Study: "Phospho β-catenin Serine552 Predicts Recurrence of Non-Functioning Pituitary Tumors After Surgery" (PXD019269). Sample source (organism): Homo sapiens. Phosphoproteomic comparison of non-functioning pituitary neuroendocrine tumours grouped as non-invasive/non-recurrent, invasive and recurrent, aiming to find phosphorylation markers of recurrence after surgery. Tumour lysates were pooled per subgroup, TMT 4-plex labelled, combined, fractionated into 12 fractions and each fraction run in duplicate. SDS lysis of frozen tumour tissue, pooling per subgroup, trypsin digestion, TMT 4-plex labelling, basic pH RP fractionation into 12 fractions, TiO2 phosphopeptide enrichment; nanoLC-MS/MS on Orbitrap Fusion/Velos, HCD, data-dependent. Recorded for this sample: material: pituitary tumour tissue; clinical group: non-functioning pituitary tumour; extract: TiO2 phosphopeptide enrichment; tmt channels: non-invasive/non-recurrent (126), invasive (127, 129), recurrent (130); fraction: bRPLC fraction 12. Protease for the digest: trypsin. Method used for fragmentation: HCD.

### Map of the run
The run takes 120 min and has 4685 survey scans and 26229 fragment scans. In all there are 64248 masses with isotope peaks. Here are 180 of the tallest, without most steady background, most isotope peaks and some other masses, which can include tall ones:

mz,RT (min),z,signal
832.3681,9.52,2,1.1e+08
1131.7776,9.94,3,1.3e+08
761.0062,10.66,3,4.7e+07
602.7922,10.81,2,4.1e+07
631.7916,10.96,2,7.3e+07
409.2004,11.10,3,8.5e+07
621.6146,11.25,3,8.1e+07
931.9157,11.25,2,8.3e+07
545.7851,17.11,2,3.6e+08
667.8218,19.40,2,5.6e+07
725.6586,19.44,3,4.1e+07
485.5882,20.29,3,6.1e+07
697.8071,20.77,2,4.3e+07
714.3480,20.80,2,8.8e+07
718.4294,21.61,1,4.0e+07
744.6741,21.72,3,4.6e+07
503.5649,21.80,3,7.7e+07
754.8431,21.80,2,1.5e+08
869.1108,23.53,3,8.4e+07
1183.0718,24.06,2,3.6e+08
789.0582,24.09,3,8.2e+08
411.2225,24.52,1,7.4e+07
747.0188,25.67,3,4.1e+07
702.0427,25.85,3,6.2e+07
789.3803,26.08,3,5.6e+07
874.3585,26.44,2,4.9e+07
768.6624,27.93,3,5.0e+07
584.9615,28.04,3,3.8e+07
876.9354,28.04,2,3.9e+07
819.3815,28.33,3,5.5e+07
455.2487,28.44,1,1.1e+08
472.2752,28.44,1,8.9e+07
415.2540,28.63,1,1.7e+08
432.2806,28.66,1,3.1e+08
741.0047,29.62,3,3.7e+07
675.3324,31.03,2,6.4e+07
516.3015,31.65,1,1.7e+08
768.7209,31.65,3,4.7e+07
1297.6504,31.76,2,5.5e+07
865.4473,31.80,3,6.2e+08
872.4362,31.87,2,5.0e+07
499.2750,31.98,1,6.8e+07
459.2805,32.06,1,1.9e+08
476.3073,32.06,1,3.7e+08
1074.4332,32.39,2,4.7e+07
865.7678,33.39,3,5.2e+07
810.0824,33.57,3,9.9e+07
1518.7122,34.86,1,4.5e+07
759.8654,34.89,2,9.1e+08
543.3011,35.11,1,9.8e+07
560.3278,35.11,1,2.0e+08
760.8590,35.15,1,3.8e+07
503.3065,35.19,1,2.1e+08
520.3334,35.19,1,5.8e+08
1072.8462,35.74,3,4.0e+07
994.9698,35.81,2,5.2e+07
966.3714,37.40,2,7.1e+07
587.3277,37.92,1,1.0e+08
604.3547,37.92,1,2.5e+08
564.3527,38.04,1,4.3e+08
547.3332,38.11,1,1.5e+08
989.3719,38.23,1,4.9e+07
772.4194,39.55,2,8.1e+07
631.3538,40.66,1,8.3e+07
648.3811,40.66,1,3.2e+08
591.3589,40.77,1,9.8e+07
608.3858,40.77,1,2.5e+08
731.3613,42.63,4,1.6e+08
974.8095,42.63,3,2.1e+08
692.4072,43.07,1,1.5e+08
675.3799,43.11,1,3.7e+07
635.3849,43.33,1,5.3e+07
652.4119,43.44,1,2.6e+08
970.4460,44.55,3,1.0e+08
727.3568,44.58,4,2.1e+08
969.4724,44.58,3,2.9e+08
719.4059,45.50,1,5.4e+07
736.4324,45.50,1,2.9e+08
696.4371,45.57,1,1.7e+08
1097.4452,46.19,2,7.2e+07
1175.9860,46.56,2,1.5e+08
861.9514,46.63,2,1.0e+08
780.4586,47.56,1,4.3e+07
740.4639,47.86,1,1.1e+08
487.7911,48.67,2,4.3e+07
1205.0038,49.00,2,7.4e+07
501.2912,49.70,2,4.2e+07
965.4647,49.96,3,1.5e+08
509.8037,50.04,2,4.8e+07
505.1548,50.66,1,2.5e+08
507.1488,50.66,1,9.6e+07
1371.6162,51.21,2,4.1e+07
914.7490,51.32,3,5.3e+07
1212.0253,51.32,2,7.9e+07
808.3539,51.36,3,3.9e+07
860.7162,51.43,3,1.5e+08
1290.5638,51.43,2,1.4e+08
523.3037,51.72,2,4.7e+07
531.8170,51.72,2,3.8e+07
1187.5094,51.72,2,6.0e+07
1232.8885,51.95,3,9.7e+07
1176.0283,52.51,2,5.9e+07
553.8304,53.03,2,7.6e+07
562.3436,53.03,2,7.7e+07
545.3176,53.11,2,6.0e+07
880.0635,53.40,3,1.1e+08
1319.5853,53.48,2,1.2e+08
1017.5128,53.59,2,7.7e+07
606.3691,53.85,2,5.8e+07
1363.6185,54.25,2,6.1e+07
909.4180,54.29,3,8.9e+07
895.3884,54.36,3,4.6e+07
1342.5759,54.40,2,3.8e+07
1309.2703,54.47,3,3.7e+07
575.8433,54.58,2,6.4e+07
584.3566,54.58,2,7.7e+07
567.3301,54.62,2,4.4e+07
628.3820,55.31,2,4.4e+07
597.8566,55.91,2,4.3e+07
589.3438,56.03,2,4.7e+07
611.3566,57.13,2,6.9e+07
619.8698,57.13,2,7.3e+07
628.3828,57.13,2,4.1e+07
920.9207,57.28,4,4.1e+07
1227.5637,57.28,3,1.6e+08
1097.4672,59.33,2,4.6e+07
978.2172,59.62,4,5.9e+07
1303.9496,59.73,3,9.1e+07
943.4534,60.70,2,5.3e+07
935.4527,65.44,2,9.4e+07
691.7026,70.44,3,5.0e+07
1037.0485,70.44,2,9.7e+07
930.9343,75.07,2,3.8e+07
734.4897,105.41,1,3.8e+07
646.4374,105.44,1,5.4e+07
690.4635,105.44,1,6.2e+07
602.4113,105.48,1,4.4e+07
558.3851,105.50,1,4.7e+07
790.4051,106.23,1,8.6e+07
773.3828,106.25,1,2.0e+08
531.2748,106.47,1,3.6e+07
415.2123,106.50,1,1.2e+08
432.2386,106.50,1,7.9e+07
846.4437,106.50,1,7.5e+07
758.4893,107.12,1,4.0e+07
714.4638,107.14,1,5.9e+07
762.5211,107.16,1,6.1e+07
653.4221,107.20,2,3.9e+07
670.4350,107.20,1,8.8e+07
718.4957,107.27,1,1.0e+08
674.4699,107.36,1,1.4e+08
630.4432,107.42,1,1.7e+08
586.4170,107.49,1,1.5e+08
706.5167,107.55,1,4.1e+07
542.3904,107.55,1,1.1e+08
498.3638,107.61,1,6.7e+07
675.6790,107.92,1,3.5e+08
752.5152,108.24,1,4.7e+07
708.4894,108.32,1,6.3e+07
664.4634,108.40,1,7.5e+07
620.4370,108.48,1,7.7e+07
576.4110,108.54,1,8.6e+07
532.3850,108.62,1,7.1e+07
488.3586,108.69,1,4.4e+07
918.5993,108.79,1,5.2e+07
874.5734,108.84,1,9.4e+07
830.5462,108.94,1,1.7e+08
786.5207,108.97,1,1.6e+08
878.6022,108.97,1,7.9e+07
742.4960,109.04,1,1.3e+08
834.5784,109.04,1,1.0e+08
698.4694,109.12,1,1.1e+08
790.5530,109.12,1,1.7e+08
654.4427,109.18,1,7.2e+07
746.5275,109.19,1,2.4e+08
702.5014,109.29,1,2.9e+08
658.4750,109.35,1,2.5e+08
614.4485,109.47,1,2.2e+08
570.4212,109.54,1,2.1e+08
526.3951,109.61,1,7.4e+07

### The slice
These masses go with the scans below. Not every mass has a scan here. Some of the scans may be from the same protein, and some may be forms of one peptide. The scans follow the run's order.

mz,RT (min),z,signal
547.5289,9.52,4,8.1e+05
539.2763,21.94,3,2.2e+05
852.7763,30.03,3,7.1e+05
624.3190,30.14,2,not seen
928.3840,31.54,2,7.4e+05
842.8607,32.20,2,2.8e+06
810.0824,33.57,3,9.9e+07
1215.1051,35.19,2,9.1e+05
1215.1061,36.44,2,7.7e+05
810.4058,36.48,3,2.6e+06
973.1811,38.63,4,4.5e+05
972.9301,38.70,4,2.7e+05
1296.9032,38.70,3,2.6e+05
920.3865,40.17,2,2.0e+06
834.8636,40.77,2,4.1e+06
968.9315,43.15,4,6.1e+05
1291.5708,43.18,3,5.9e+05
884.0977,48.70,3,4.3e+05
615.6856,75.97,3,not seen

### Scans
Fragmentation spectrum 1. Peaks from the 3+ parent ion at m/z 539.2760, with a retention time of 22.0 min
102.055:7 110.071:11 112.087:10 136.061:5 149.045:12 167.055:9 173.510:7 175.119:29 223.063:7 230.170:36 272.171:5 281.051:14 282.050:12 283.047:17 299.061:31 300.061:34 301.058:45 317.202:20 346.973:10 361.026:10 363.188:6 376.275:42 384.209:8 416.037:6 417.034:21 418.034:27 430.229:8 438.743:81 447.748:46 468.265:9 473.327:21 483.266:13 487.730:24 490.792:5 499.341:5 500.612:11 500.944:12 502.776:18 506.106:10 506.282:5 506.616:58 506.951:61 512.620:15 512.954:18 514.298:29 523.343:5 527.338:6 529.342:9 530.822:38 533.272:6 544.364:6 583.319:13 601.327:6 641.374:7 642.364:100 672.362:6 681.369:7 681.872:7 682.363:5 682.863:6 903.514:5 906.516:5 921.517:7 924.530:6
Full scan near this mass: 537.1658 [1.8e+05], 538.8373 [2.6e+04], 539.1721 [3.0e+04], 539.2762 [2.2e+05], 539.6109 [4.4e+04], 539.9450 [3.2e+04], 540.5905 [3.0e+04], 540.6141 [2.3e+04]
Marked peaks: 102.055: immonium E, 110.071: immonium H, 112.087: immonium R-NH3, 175.119: y1, 230.170: whole tag, 317.202: b1, 438.743: y7-H3PO4^2, 468.265: b6^2, 487.730: y7^2, 499.341: a3, 502.776: b7-H3PO4^2, 506.616: precursor-H3PO4^3, 506.951: precursor-H3PO4^3 M+1, 514.298: y4, 527.338: b3, 533.272: precursor-H2O^3, 583.319: y5-H3PO4, 601.327: y10-H3PO4^2, 642.364: b4, 672.362: b10-H3PO4^2
Best candidate: [+229.1629]-SPLDHRS[+79.9663]PLER
Match confidence: 99%

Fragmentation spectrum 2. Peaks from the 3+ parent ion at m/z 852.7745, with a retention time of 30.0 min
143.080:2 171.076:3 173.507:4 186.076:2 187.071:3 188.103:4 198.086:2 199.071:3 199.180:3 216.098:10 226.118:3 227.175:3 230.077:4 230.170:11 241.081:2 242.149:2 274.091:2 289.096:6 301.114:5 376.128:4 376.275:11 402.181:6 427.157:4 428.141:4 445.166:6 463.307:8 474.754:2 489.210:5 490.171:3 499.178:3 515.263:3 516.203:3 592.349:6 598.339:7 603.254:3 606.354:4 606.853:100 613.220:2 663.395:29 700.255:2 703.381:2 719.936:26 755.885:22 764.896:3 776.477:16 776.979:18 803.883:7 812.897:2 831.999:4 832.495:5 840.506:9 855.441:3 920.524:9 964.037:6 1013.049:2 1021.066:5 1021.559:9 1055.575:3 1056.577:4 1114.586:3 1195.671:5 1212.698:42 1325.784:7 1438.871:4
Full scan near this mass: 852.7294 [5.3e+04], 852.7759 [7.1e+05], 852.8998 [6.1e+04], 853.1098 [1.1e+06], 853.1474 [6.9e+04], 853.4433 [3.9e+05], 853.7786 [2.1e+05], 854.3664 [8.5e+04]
Marked peaks: 187.071: internal DA, 188.103: a2, 198.086: b2-H2O, 199.071: b2-NH3, 199.180: internal II-CO, 216.098: b2, 226.118: internal PQ, 227.175: internal II, 230.077: internal ND, 230.170: whole tag, 242.149: internal QI, 289.096: internal C[+57.0215]Q, 301.114: internal NDA, 376.128: internal SC[+57.0215]Q, 376.275: y1, 402.181: internal C[+57.0215]QI, 427.157: b4-H2O, 428.141: b4-NH3, 445.166: b4, 489.210: internal SC[+57.0215]QI, 490.171: internal NSC[+57.0215]Q, 499.178: b5-NH3, 515.263: internal C[+57.0215]QII, 516.203: b5, 598.339: y8-NH3^2, 606.853: y8^2, 613.220: b6-NH3, 663.395: y9^2, 700.255: b7-NH3, 719.936: y10^2, 776.477: y11^2, 776.979: y11^2 M+1, 831.999: y12-NH3^2, 832.495: y12-NH3^2 M+1, 840.506: y12^2, 920.524: y13^2, 964.037: y14^2, 1021.066: y15^2, 1021.559: y15^2 M+1, 1056.577: y16^2, 1195.671: y8-NH3, 1212.698: y8, 1325.784: y9, 1438.871: y10
Best candidate: NTNDANSC[+57.0215]QIIIPQNQVNRK[+229.1629]
Match confidence: 99%

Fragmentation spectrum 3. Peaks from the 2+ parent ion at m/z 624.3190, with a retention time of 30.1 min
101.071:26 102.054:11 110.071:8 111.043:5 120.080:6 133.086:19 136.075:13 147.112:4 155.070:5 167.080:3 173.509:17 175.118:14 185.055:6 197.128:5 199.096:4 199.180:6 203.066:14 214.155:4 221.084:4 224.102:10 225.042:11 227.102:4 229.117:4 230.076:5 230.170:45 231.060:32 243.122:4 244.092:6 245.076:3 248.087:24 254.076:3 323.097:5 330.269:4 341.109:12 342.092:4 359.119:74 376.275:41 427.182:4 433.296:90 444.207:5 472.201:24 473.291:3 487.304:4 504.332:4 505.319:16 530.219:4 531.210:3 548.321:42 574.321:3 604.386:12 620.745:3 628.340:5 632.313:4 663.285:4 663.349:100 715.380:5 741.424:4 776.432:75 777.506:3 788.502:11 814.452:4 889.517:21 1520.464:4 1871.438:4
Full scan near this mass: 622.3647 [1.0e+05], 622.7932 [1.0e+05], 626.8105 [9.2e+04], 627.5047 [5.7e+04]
Marked peaks: 101.071: immonium Q, 203.066: a2, 229.117: internal LD, 230.170: whole tag, 231.060: b2, 244.092: internal DQ, 341.109: b3-H2O, 342.092: b3-NH3, 359.119: b3, 376.275: y1, 433.296: y2, 444.207: a4, 472.201: b4, 548.321: y3, 663.349: y4, 776.432: y5, 889.517: y6
Best candidate: DDQLLDDGK[+229.1629]
Match confidence: 99%

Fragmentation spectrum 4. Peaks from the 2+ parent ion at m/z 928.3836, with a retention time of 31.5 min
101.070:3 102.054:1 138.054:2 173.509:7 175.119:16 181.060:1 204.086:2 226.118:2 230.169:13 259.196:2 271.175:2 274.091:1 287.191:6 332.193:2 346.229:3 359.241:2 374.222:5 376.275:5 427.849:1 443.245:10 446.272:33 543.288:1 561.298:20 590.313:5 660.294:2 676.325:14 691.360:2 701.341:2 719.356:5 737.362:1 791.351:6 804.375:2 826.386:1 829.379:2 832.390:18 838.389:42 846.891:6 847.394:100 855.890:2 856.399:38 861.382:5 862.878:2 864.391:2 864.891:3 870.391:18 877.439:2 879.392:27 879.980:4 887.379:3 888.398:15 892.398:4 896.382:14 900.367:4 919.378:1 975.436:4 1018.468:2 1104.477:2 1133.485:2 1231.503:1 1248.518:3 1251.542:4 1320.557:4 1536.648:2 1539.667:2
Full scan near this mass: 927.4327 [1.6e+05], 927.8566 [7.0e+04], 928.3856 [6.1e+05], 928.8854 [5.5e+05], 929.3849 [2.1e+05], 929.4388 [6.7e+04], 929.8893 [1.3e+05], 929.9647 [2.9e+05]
Marked peaks: 102.054: immonium E, 175.119: y1, 230.169: whole tag, 259.196: a1, 271.175: y2-NH3, 287.191: b1, 346.229: a2, 359.241: y3, 374.222: b2, 443.245: b3-H3PO4, 446.272: y4, 543.288: y5-H2O, 561.298: y5, 590.313: b4-H3PO4, 676.325: y6, 719.356: b5-H3PO4, 791.351: y7, 879.392: precursor-H3PO4^2, 892.398: y8, 896.382: precursor-CH4SO^2, 900.367: b6-CH4SO, 919.378: precursor-H2O^2, 975.436: y9-CH4SO, 1104.477: y10-CH4SO, 1251.542: y11-CH4SO
Best candidate: [+229.1629]-GSS[+79.9663]FEM[+15.9949]TDDDSAIR
Match confidence: 98%

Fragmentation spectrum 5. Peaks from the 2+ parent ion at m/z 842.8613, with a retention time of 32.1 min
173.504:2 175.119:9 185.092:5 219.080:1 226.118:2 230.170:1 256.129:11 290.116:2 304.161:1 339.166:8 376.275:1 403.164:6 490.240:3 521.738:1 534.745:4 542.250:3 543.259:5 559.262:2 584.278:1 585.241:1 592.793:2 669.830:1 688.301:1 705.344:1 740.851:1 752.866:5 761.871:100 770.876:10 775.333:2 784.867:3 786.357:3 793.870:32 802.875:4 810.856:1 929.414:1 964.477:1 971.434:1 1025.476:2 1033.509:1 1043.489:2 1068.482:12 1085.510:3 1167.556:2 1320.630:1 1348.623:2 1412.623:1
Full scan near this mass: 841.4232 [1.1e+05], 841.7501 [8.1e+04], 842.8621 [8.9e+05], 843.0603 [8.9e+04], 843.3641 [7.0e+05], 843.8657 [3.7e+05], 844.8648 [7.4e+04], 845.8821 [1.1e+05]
Marked peaks: 175.119: y1, 185.092: b2, 256.129: b3, 290.116: internal AAM[+15.9949], 304.161: y2, 339.166: b4-CH4SO, 403.164: b4, 490.240: y3, 543.259: y9-H3PO4^2, 559.262: y4-H3PO4, 592.793: y10-H3PO4^2, 688.301: y5-H3PO4, 775.333: y6-H3PO4, 793.870: precursor-H3PO4^2, 810.856: precursor-CH4SO^2, 964.477: b10-CH4SO, 1085.510: y9-H3PO4, 1412.623: b13-H3PO4
Best candidate: [+42.0106]-AAAM[+15.9949]VPGRSES[+79.9663]WER
Match confidence: 90%
Close rivals: [+42.0106]-AAAM[+15.9949]VPGRS[+79.9663]ESWER (confidence 5%)
Localization is not certain.

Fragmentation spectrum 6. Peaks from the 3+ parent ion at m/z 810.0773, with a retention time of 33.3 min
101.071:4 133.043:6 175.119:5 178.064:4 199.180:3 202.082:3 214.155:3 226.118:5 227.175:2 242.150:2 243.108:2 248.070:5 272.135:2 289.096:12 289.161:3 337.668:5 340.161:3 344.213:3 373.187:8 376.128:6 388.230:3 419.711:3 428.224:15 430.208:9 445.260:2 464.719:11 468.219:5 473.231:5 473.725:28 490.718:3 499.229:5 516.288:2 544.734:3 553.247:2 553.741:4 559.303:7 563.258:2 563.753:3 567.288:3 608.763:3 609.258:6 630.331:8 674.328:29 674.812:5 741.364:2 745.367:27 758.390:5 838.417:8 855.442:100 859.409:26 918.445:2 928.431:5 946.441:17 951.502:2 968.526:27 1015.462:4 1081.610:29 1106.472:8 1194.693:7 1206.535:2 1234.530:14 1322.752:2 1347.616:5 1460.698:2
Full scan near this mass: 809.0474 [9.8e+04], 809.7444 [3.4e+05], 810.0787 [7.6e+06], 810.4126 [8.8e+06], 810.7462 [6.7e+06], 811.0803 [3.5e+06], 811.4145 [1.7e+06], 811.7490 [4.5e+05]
Marked peaks: 101.071: immonium Q, 133.043: immonium C(cam), 175.119: y1, 199.180: internal II-CO, 202.082: internal NS, 214.155: internal QI-CO, 226.118: internal PQ, 227.175: internal II, 242.150: internal QI, 243.108: internal QN, 248.070: internal SC[+57.0215], 272.135: y2-NH3, 289.096: internal C[+57.0215]Q, 289.161: y2, 340.161: internal PQN, 344.213: b1, 376.128: internal SC[+57.0215]Q, 388.230: y3, 419.711: y7-NH3^2, 428.224: y7^2, 445.260: b2, 468.219: internal PQNQ, 516.288: y4, 559.303: b3, 567.288: internal PQNQV, 630.331: y5, 674.328: b4, 741.364: y6-NH3, 745.367: b5, 758.390: y6, 838.417: y7-NH3, 855.442: y7, 859.409: b6, 918.445: a7, 928.431: b7-H2O, 946.441: b7, 951.502: y8-NH3, 968.526: y8, 1081.610: y9, 1106.472: b8, 1194.693: y10, 1206.535: a9, 1234.530: b9, 1322.752: y11, 1347.616: b10, 1460.698: b11
Best candidate: [+229.1629]-NTNDANSC[+57.0215]QIIIPQNQVNR
Match confidence: 99%

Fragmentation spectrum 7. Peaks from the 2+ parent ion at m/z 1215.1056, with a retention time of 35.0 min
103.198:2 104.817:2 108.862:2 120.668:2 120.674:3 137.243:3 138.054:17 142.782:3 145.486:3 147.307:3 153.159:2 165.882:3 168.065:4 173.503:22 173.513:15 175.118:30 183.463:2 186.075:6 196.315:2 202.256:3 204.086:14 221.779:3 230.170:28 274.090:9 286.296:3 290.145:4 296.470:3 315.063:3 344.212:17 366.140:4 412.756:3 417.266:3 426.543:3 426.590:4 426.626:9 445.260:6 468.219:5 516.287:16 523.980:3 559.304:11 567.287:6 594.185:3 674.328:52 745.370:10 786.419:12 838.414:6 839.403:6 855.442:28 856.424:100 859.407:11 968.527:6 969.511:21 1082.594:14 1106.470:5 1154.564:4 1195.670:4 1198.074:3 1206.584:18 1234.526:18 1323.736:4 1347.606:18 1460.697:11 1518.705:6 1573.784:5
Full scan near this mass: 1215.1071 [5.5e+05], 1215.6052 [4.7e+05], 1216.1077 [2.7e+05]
Against scan 6, this peptide measures about 0.99 Da heavier. Recurring here: that scan's b4, b5, b6, b8, b9, b10, b11 and y1. Moved by the same mass: that scan's y2 to 290.145, y7 to 856.424, y8 to 969.511, y9 to 1082.594, y10 to 1195.670.
Marked peaks: 175.118: y1, 230.170: whole tag, 290.145: y2, 344.212: b1, 417.266: a2, 445.260: b2, 468.219: internal PQNQ, 559.304: b3, 567.287: internal PQNQV, 674.328: b4, 745.370: b5, 839.403: y7-NH3, 856.424: y7, 859.407: b6, 969.511: y8, 1082.594: y9, 1106.470: b8, 1195.670: y10, 1206.584: precursor-NH3^2, 1234.526: b9, 1323.736: y11, 1347.606: b10, 1460.697: b11, 1573.784: b12
Best candidate: [+229.1629]-NTNDANSC[+57.0215]QIIIPQNQVN[+0.9840]R
Match confidence: 60%
Close rivals: [+229.1629]-NTNDANSC[+57.0215]QIIIPQN[+0.9840]QVNR (confidence 35%)
Localization is not certain.

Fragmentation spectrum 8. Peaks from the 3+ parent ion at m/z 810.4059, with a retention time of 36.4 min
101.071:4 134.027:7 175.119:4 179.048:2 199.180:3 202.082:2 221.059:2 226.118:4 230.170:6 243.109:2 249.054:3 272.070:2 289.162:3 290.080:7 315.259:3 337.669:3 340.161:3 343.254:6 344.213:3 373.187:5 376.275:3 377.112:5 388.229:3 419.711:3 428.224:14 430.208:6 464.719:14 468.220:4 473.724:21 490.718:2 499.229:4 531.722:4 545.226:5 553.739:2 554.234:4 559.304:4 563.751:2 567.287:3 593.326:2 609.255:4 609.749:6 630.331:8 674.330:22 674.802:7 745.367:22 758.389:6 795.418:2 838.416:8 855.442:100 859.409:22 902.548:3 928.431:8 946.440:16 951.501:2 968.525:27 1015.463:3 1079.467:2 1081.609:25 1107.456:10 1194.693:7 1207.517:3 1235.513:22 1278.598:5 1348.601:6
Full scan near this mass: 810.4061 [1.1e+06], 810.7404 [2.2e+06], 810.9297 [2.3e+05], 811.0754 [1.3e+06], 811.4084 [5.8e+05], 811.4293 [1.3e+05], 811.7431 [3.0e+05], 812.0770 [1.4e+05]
Relative to scan 6, this peptide measures about 0.99 Da heavier. Recurring here: that scan's y3, y5, y6, y7, y7^2, y8, y9 and y10. Shifted by that mass: scan 6's b9 to 1235.513, b10 to 1348.601.
Marked peaks: 101.071: immonium Q, 175.119: y1, 202.082: internal NS, 226.118: internal PQ, 230.170: whole tag, 243.109: internal QN, 289.162: y2, 290.080: internal C[+57.0215]Q[+0.9840], 340.161: internal PQN, 344.213: b1, 377.112: internal SC[+57.0215]Q[+0.9840], 388.229: y3, 419.711: y7-NH3^2, 428.224: y7^2, 468.220: internal PQNQ, 559.304: b3, 567.287: internal PQNQV, 630.331: y5, 674.330: b4, 745.367: b5, 758.389: y6, 838.416: y7-NH3, 855.442: y7, 859.409: b6, 928.431: b7-H2O, 946.440: b7, 951.501: y8-NH3, 968.525: y8, 1081.609: y9, 1194.693: y10, 1207.517: a9, 1235.513: b9, 1348.601: b10
Best candidate: [+229.1629]-NTNDANSC[+57.0215]Q[+0.9840]IIIPQNQVNR
Match confidence: 99%

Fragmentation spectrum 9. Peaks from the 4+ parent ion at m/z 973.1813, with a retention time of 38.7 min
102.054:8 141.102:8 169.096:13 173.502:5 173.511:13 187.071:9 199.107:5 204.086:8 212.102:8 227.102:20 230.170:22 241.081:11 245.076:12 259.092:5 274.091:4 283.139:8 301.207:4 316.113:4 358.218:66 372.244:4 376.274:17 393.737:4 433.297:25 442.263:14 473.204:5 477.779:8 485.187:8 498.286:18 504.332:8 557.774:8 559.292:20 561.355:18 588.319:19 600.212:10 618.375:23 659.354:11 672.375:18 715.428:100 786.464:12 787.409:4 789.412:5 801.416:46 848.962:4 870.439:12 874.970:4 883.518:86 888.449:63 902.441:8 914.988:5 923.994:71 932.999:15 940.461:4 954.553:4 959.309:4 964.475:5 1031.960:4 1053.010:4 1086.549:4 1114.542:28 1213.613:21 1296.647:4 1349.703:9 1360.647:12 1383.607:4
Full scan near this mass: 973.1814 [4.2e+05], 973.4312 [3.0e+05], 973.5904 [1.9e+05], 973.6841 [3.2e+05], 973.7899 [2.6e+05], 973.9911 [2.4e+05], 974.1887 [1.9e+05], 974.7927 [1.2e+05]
Marked peaks: 102.054: immonium E, 141.102: internal AP-CO, 169.096: internal AP, 187.071: internal GE, 199.107: internal PE-CO, 212.102: internal PGG, 227.102: internal PE, 230.170: whole tag, 241.081: internal EE-H2O, 245.076: internal ED, 259.092: internal EE, 283.139: internal APGG, 316.113: internal GEE, 358.218: y6^2, 376.274: y1, 393.737: y7^2, 433.297: y2, 442.263: y8^2, 473.204: internal PEVM[+15.9949], 477.779: y9^2, 485.187: internal PEEE, 504.332: y3, 559.292: b3, 561.355: y4, 600.212: internal PEEED, 618.375: y5, 672.375: b4, 715.428: y6, 786.464: y7, 801.416: b5, 870.439: b6-H2O, 883.518: y8, 888.449: b6, 954.553: y9, 1086.549: a8, 1114.542: b8, 1213.613: b9, 1296.647: b10-CH4SO, 1360.647: b10
Best candidate: [+229.1629]-EAELESPEVM[+15.9949]PEEEDEDDEDGGEEAPAPGGAGK[+229.1629] as its M+1 isotope
Match confidence: 98%

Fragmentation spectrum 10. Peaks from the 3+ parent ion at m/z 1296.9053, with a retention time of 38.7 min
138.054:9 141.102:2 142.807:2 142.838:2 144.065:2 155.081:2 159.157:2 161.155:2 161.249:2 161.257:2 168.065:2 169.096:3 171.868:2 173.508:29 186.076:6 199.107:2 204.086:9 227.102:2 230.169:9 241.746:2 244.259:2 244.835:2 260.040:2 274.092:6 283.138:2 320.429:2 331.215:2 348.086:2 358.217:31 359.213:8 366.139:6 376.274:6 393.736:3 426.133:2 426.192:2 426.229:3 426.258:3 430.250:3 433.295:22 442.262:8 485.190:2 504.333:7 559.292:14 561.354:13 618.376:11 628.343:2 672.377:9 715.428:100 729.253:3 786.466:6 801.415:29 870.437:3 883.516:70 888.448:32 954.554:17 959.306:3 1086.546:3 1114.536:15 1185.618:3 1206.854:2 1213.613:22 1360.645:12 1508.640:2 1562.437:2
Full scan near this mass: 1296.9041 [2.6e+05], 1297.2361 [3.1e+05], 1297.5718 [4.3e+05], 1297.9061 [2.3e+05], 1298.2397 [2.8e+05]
Marked peaks: 141.102: internal AP-CO, 155.081: internal PG, 169.096: internal AP, 199.107: internal PE-CO, 227.102: internal PE, 230.169: whole tag, 283.138: internal APGG, 331.215: a1, 358.217: y6^2, 359.213: b1, 376.274: y1, 393.736: y7^2, 430.250: b2, 433.295: y2, 442.262: y8^2, 485.190: internal PEEE, 504.333: y3, 559.292: b3, 561.354: y4, 618.376: y5, 672.377: b4, 715.428: y6, 729.253: internal PEEEDE, 786.466: y7, 801.415: b5, 870.437: b6-H2O, 883.516: y8, 888.448: b6, 954.554: y9, 1086.546: a8, 1114.536: b8, 1185.618: a9, 1213.613: b9, 1360.645: b10
Best candidate: [+229.1629]-EAELESPEVM[+15.9949]PEEEDEDDEDGGEEAPAPGGAGK[+229.1629]
Match confidence: 99%

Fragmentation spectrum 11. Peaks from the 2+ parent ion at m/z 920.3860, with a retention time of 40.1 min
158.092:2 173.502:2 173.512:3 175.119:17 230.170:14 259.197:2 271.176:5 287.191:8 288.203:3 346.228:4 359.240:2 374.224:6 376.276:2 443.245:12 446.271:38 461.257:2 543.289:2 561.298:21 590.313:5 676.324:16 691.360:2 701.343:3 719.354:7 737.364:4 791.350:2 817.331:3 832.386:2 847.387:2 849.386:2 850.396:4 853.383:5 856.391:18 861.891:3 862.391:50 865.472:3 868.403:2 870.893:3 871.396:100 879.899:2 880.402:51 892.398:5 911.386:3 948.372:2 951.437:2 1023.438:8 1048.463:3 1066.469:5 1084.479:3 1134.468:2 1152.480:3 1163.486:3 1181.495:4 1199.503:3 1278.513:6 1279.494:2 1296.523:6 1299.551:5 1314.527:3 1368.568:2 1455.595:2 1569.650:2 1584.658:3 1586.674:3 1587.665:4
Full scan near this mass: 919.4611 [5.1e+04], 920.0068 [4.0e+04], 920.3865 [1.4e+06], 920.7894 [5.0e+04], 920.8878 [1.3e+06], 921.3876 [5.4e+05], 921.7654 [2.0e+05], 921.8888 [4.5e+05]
Compared with scan 4, the neutral mass is about 16.00 Da lighter. Shared peaks include that scan's b2, y1, y3, y4, y5, y6, y7 and y8.
Marked peaks: 158.092: y1-NH3, 175.119: y1, 230.170: whole tag, 259.197: a1, 271.176: y2-NH3, 287.191: b1, 288.203: y2, 346.228: a2, 359.240: y3, 374.224: b2, 443.245: b3-H3PO4, 446.271: y4, 543.289: y5-H2O, 561.298: y5, 590.313: b4-H3PO4, 676.324: y6, 719.354: b5-H3PO4, 791.350: y7, 817.331: b5, 850.396: b6-H3PO4, 871.396: precursor-H3PO4^2, 892.398: y8, 911.386: precursor-H2O^2, 948.372: b6, 951.437: b7-H3PO4, 1023.438: y9, 1066.469: b8-H3PO4, 1134.468: y10-H2O, 1152.480: y10, 1181.495: b9-H3PO4, 1296.523: b10-H3PO4, 1299.551: y11, 1368.568: y12-H3PO4, 1455.595: y13-H3PO4
Best candidate: [+229.1629]-GSS[+79.9663]FEMTDDDSAIR
Match confidence: 99%

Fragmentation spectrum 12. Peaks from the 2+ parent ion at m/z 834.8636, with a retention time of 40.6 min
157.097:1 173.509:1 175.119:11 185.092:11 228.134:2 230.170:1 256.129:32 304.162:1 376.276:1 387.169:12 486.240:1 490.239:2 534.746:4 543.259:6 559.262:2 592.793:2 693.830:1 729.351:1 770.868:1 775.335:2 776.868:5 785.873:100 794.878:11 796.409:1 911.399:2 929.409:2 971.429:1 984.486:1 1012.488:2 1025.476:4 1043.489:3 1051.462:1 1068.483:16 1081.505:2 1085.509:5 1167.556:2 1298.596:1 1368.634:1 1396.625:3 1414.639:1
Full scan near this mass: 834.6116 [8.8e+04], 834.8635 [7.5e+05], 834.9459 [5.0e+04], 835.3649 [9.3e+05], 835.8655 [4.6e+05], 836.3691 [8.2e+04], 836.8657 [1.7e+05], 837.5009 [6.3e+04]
Relative to scan 5, this peptide measures about 16.00 Da lighter. The peaks in common include that scan's b2, b3, y1, y2 and y3. Moved by the same mass: that scan's b4 to 387.169.
Marked peaks: 157.097: a2, 175.119: y1, 185.092: b2, 228.134: a3, 256.129: b3, 304.162: y2, 387.169: b4, 486.240: b5, 490.239: y3, 543.259: y9-H3PO4^2, 559.262: y4-H3PO4, 592.793: y10-H3PO4^2, 693.830: y12-H3PO4^2, 729.351: y13-H3PO4^2, 775.335: y6-H3PO4, 785.873: precursor-H3PO4^2, 796.409: b8, 984.486: a10, 1012.488: b10, 1081.505: b11-H3PO4, 1085.509: y9-H3PO4, 1396.625: b13-H3PO4
Best candidate: [+42.0106]-AAAMVPGRSES[+79.9663]WER
Match confidence: 98%

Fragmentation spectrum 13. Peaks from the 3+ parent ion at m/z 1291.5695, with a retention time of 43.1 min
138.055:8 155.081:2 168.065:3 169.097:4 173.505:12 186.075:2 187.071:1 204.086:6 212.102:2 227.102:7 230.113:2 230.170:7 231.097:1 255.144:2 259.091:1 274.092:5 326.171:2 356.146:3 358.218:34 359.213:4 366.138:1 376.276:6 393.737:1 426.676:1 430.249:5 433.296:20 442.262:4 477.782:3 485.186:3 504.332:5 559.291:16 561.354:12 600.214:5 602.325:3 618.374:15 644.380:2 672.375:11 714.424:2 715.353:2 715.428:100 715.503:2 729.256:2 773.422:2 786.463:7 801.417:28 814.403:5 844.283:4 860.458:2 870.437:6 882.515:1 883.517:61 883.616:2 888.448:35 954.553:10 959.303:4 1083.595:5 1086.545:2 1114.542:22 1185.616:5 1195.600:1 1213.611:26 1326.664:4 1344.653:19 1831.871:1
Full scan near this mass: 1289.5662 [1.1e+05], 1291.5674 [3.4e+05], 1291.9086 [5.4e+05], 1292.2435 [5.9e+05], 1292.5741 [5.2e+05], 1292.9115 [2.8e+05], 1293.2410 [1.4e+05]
Against scan 10, the neutral mass is about 16.01 Da lighter. Shared peaks include scan 10's y5, y6, y6^2, y7, y7^2, y8, y8^2 and y9. Shifted by that mass: scan 10's b10 to 1344.653.
Marked peaks: 155.081: internal PG, 169.097: internal AP, 187.071: internal GE, 212.102: internal PGG, 227.102: internal PE, 230.170: whole tag, 231.097: internal EE-CO, 259.091: internal EE, 326.171: internal PEV, 356.146: internal PEE, 358.218: y6^2, 359.213: b1, 376.276: y1, 393.737: y7^2, 430.249: b2, 433.296: y2, 442.262: y8^2, 477.782: y9^2, 485.186: internal PEEE, 504.332: y3, 559.291: b3, 561.354: y4, 600.214: internal PEEED, 618.374: y5, 644.380: a4, 672.375: b4, 715.428: y6, 729.256: internal PEEEDE, 773.422: a5, 786.463: y7, 801.417: b5, 860.458: a6, 870.437: b6-H2O, 883.517: y8, 888.448: b6, 954.553: y9, 1083.595: y10, 1086.545: a8, 1114.542: b8, 1185.616: a9, 1195.600: b9-H2O, 1213.611: b9, 1344.653: b10
Best candidate: [+229.1629]-EAELESPEVMPEEEDEDDEDGGEEAPAPGGAGK[+229.1629]
Match confidence: 99%

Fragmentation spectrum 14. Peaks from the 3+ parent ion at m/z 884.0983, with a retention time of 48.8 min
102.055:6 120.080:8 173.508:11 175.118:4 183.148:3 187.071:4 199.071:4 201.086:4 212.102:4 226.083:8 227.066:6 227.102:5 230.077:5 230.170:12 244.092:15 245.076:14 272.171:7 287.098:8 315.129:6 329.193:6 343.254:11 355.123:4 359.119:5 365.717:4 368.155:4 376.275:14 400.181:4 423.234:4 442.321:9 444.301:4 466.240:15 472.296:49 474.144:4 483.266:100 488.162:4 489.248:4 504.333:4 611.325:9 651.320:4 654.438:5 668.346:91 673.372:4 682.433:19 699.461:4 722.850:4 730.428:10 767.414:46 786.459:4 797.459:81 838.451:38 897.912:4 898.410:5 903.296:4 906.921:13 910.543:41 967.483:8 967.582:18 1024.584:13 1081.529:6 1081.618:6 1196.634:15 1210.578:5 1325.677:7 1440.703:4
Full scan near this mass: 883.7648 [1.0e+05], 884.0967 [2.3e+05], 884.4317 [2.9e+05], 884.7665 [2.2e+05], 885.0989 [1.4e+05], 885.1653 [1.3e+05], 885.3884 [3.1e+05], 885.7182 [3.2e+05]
Marked peaks: 102.055: immonium E, 175.118: y1, 201.086: internal EA, 212.102: internal PGG, 226.083: internal EN-H2O, 227.066: internal DE-H2O, 227.102: internal EP, 230.077: internal GGD, 230.170: whole tag, 244.092: internal EN, 245.076: internal DE, 272.171: y2, 287.098: internal GGGD, 315.129: internal NEA, 329.193: y3, 343.254: b1, 359.119: internal DEN, 444.301: a2, 466.240: y5-NH3, 472.296: b2, 483.266: y5, 488.162: internal EDEN, 611.325: y6, 651.320: y7-NH3, 654.438: a4, 668.346: y7, 682.433: b4, 767.414: y8, 797.459: b5, 838.451: y9, 910.543: b6, 1024.584: b8, 1081.529: y11, 1196.634: b10, 1210.578: y12, 1325.677: b11, 1440.703: b12
Best candidate: [+229.1629]-LEPLDLGGGDEDENEAVGQPGGPR
Match confidence: 99%

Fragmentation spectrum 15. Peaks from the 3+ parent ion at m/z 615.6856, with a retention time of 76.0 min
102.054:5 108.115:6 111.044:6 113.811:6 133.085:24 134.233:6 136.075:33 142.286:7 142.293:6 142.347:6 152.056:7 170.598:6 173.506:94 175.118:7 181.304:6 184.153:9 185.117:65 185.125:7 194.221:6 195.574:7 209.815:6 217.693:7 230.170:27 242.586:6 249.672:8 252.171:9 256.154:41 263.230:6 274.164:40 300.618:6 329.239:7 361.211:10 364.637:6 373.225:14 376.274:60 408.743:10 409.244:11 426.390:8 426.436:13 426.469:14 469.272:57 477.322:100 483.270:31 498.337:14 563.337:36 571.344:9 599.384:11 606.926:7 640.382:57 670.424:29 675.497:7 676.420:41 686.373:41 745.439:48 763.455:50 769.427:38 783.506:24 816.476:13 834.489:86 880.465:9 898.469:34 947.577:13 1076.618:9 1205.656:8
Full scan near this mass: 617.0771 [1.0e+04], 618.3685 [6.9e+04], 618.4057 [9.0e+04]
Marked peaks: 102.054: immonium E, 136.075: immonium Y, 230.170: whole tag, 329.239: b1, 376.274: y1, 477.322: y2, 563.337: b3, 640.382: y3, 676.420: b4, 745.439: b5-H2O, 763.455: b5, 769.427: y4, 816.476: b6-H2O, 834.489: b6, 880.465: y5-H2O, 898.469: y5, 947.577: b7, 1076.618: b8, 1205.656: b9
Best candidate: [+229.1629]-VSFLSALEEYTK[+229.1629]
Match confidence: 99%

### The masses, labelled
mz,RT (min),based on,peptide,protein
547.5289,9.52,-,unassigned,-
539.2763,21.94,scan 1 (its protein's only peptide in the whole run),[+229.1629]-SPLDHRS[+79.9663]PLER,CHD2 (rests on one peptide)
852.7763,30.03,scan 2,NTNDANSC[+57.0215]QIIIPQNQVNRK[+229.1629],GDI1 (or a close relative)
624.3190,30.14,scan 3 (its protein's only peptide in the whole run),DDQLLDDGK[+229.1629],ELOB (rests on one peptide)
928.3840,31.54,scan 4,[+229.1629]-GSS[+79.9663]FEM[+15.9949]TDDDSAIR,DHX30 (or a close relative)
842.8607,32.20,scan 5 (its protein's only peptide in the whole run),[+42.0106]-AAAM[+15.9949]VPGRSES[+79.9663]WER (site uncertain),DNPH1 (rests on one peptide)
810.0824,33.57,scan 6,[+229.1629]-NTNDANSC[+57.0215]QIIIPQNQVNR,GDI1 (or a close relative)
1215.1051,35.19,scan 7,[+229.1629]-NTNDANSC[+57.0215]QIIIPQNQVN[+0.9840]R (site uncertain),GDI1 (or a close relative)
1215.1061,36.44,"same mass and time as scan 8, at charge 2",[+229.1629]-NTNDANSC[+57.0215]Q[+0.9840]IIIPQNQVNR,GDI1 (or a close relative)
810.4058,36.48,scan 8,[+229.1629]-NTNDANSC[+57.0215]Q[+0.9840]IIIPQNQVNR,GDI1 (or a close relative)
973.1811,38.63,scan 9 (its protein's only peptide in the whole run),[+229.1629]-EAELESPEVM[+15.9949]PEEEDEDDEDGGEEAPAPGGAGK[+229.1629] as its M+1 isotope,SUGP2 (rests on one peptide)
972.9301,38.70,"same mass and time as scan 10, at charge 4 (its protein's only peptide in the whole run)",[+229.1629]-EAELESPEVM[+15.9949]PEEEDEDDEDGGEEAPAPGGAGK[+229.1629],SUGP2 (rests on one peptide)
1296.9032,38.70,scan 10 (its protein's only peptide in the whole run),[+229.1629]-EAELESPEVM[+15.9949]PEEEDEDDEDGGEEAPAPGGAGK[+229.1629],SUGP2 (rests on one peptide)
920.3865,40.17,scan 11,[+229.1629]-GSS[+79.9663]FEMTDDDSAIR,DHX30 (or a close relative)
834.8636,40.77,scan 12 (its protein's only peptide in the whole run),[+42.0106]-AAAMVPGRSES[+79.9663]WER,DNPH1 (rests on one peptide)
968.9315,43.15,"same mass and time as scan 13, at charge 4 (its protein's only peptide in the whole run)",[+229.1629]-EAELESPEVMPEEEDEDDEDGGEEAPAPGGAGK[+229.1629],SUGP2 (rests on one peptide)
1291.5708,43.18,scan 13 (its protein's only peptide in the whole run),[+229.1629]-EAELESPEVMPEEEDEDDEDGGEEAPAPGGAGK[+229.1629],SUGP2 (rests on one peptide)
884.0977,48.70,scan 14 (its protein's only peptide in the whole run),[+229.1629]-LEPLDLGGGDEDENEAVGQPGGPR,SKIC2 (rests on one peptide)
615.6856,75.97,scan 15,[+229.1629]-VSFLSALEEYTK[+229.1629],APOA1

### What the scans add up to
- Scans 2, 6, 7 and 8: 2 peptides of Rab GDP dissociation inhibitor alpha (GDI1, P31150). These scans cover residues 310-329 of its 447 residues. Each could also come from a close relative.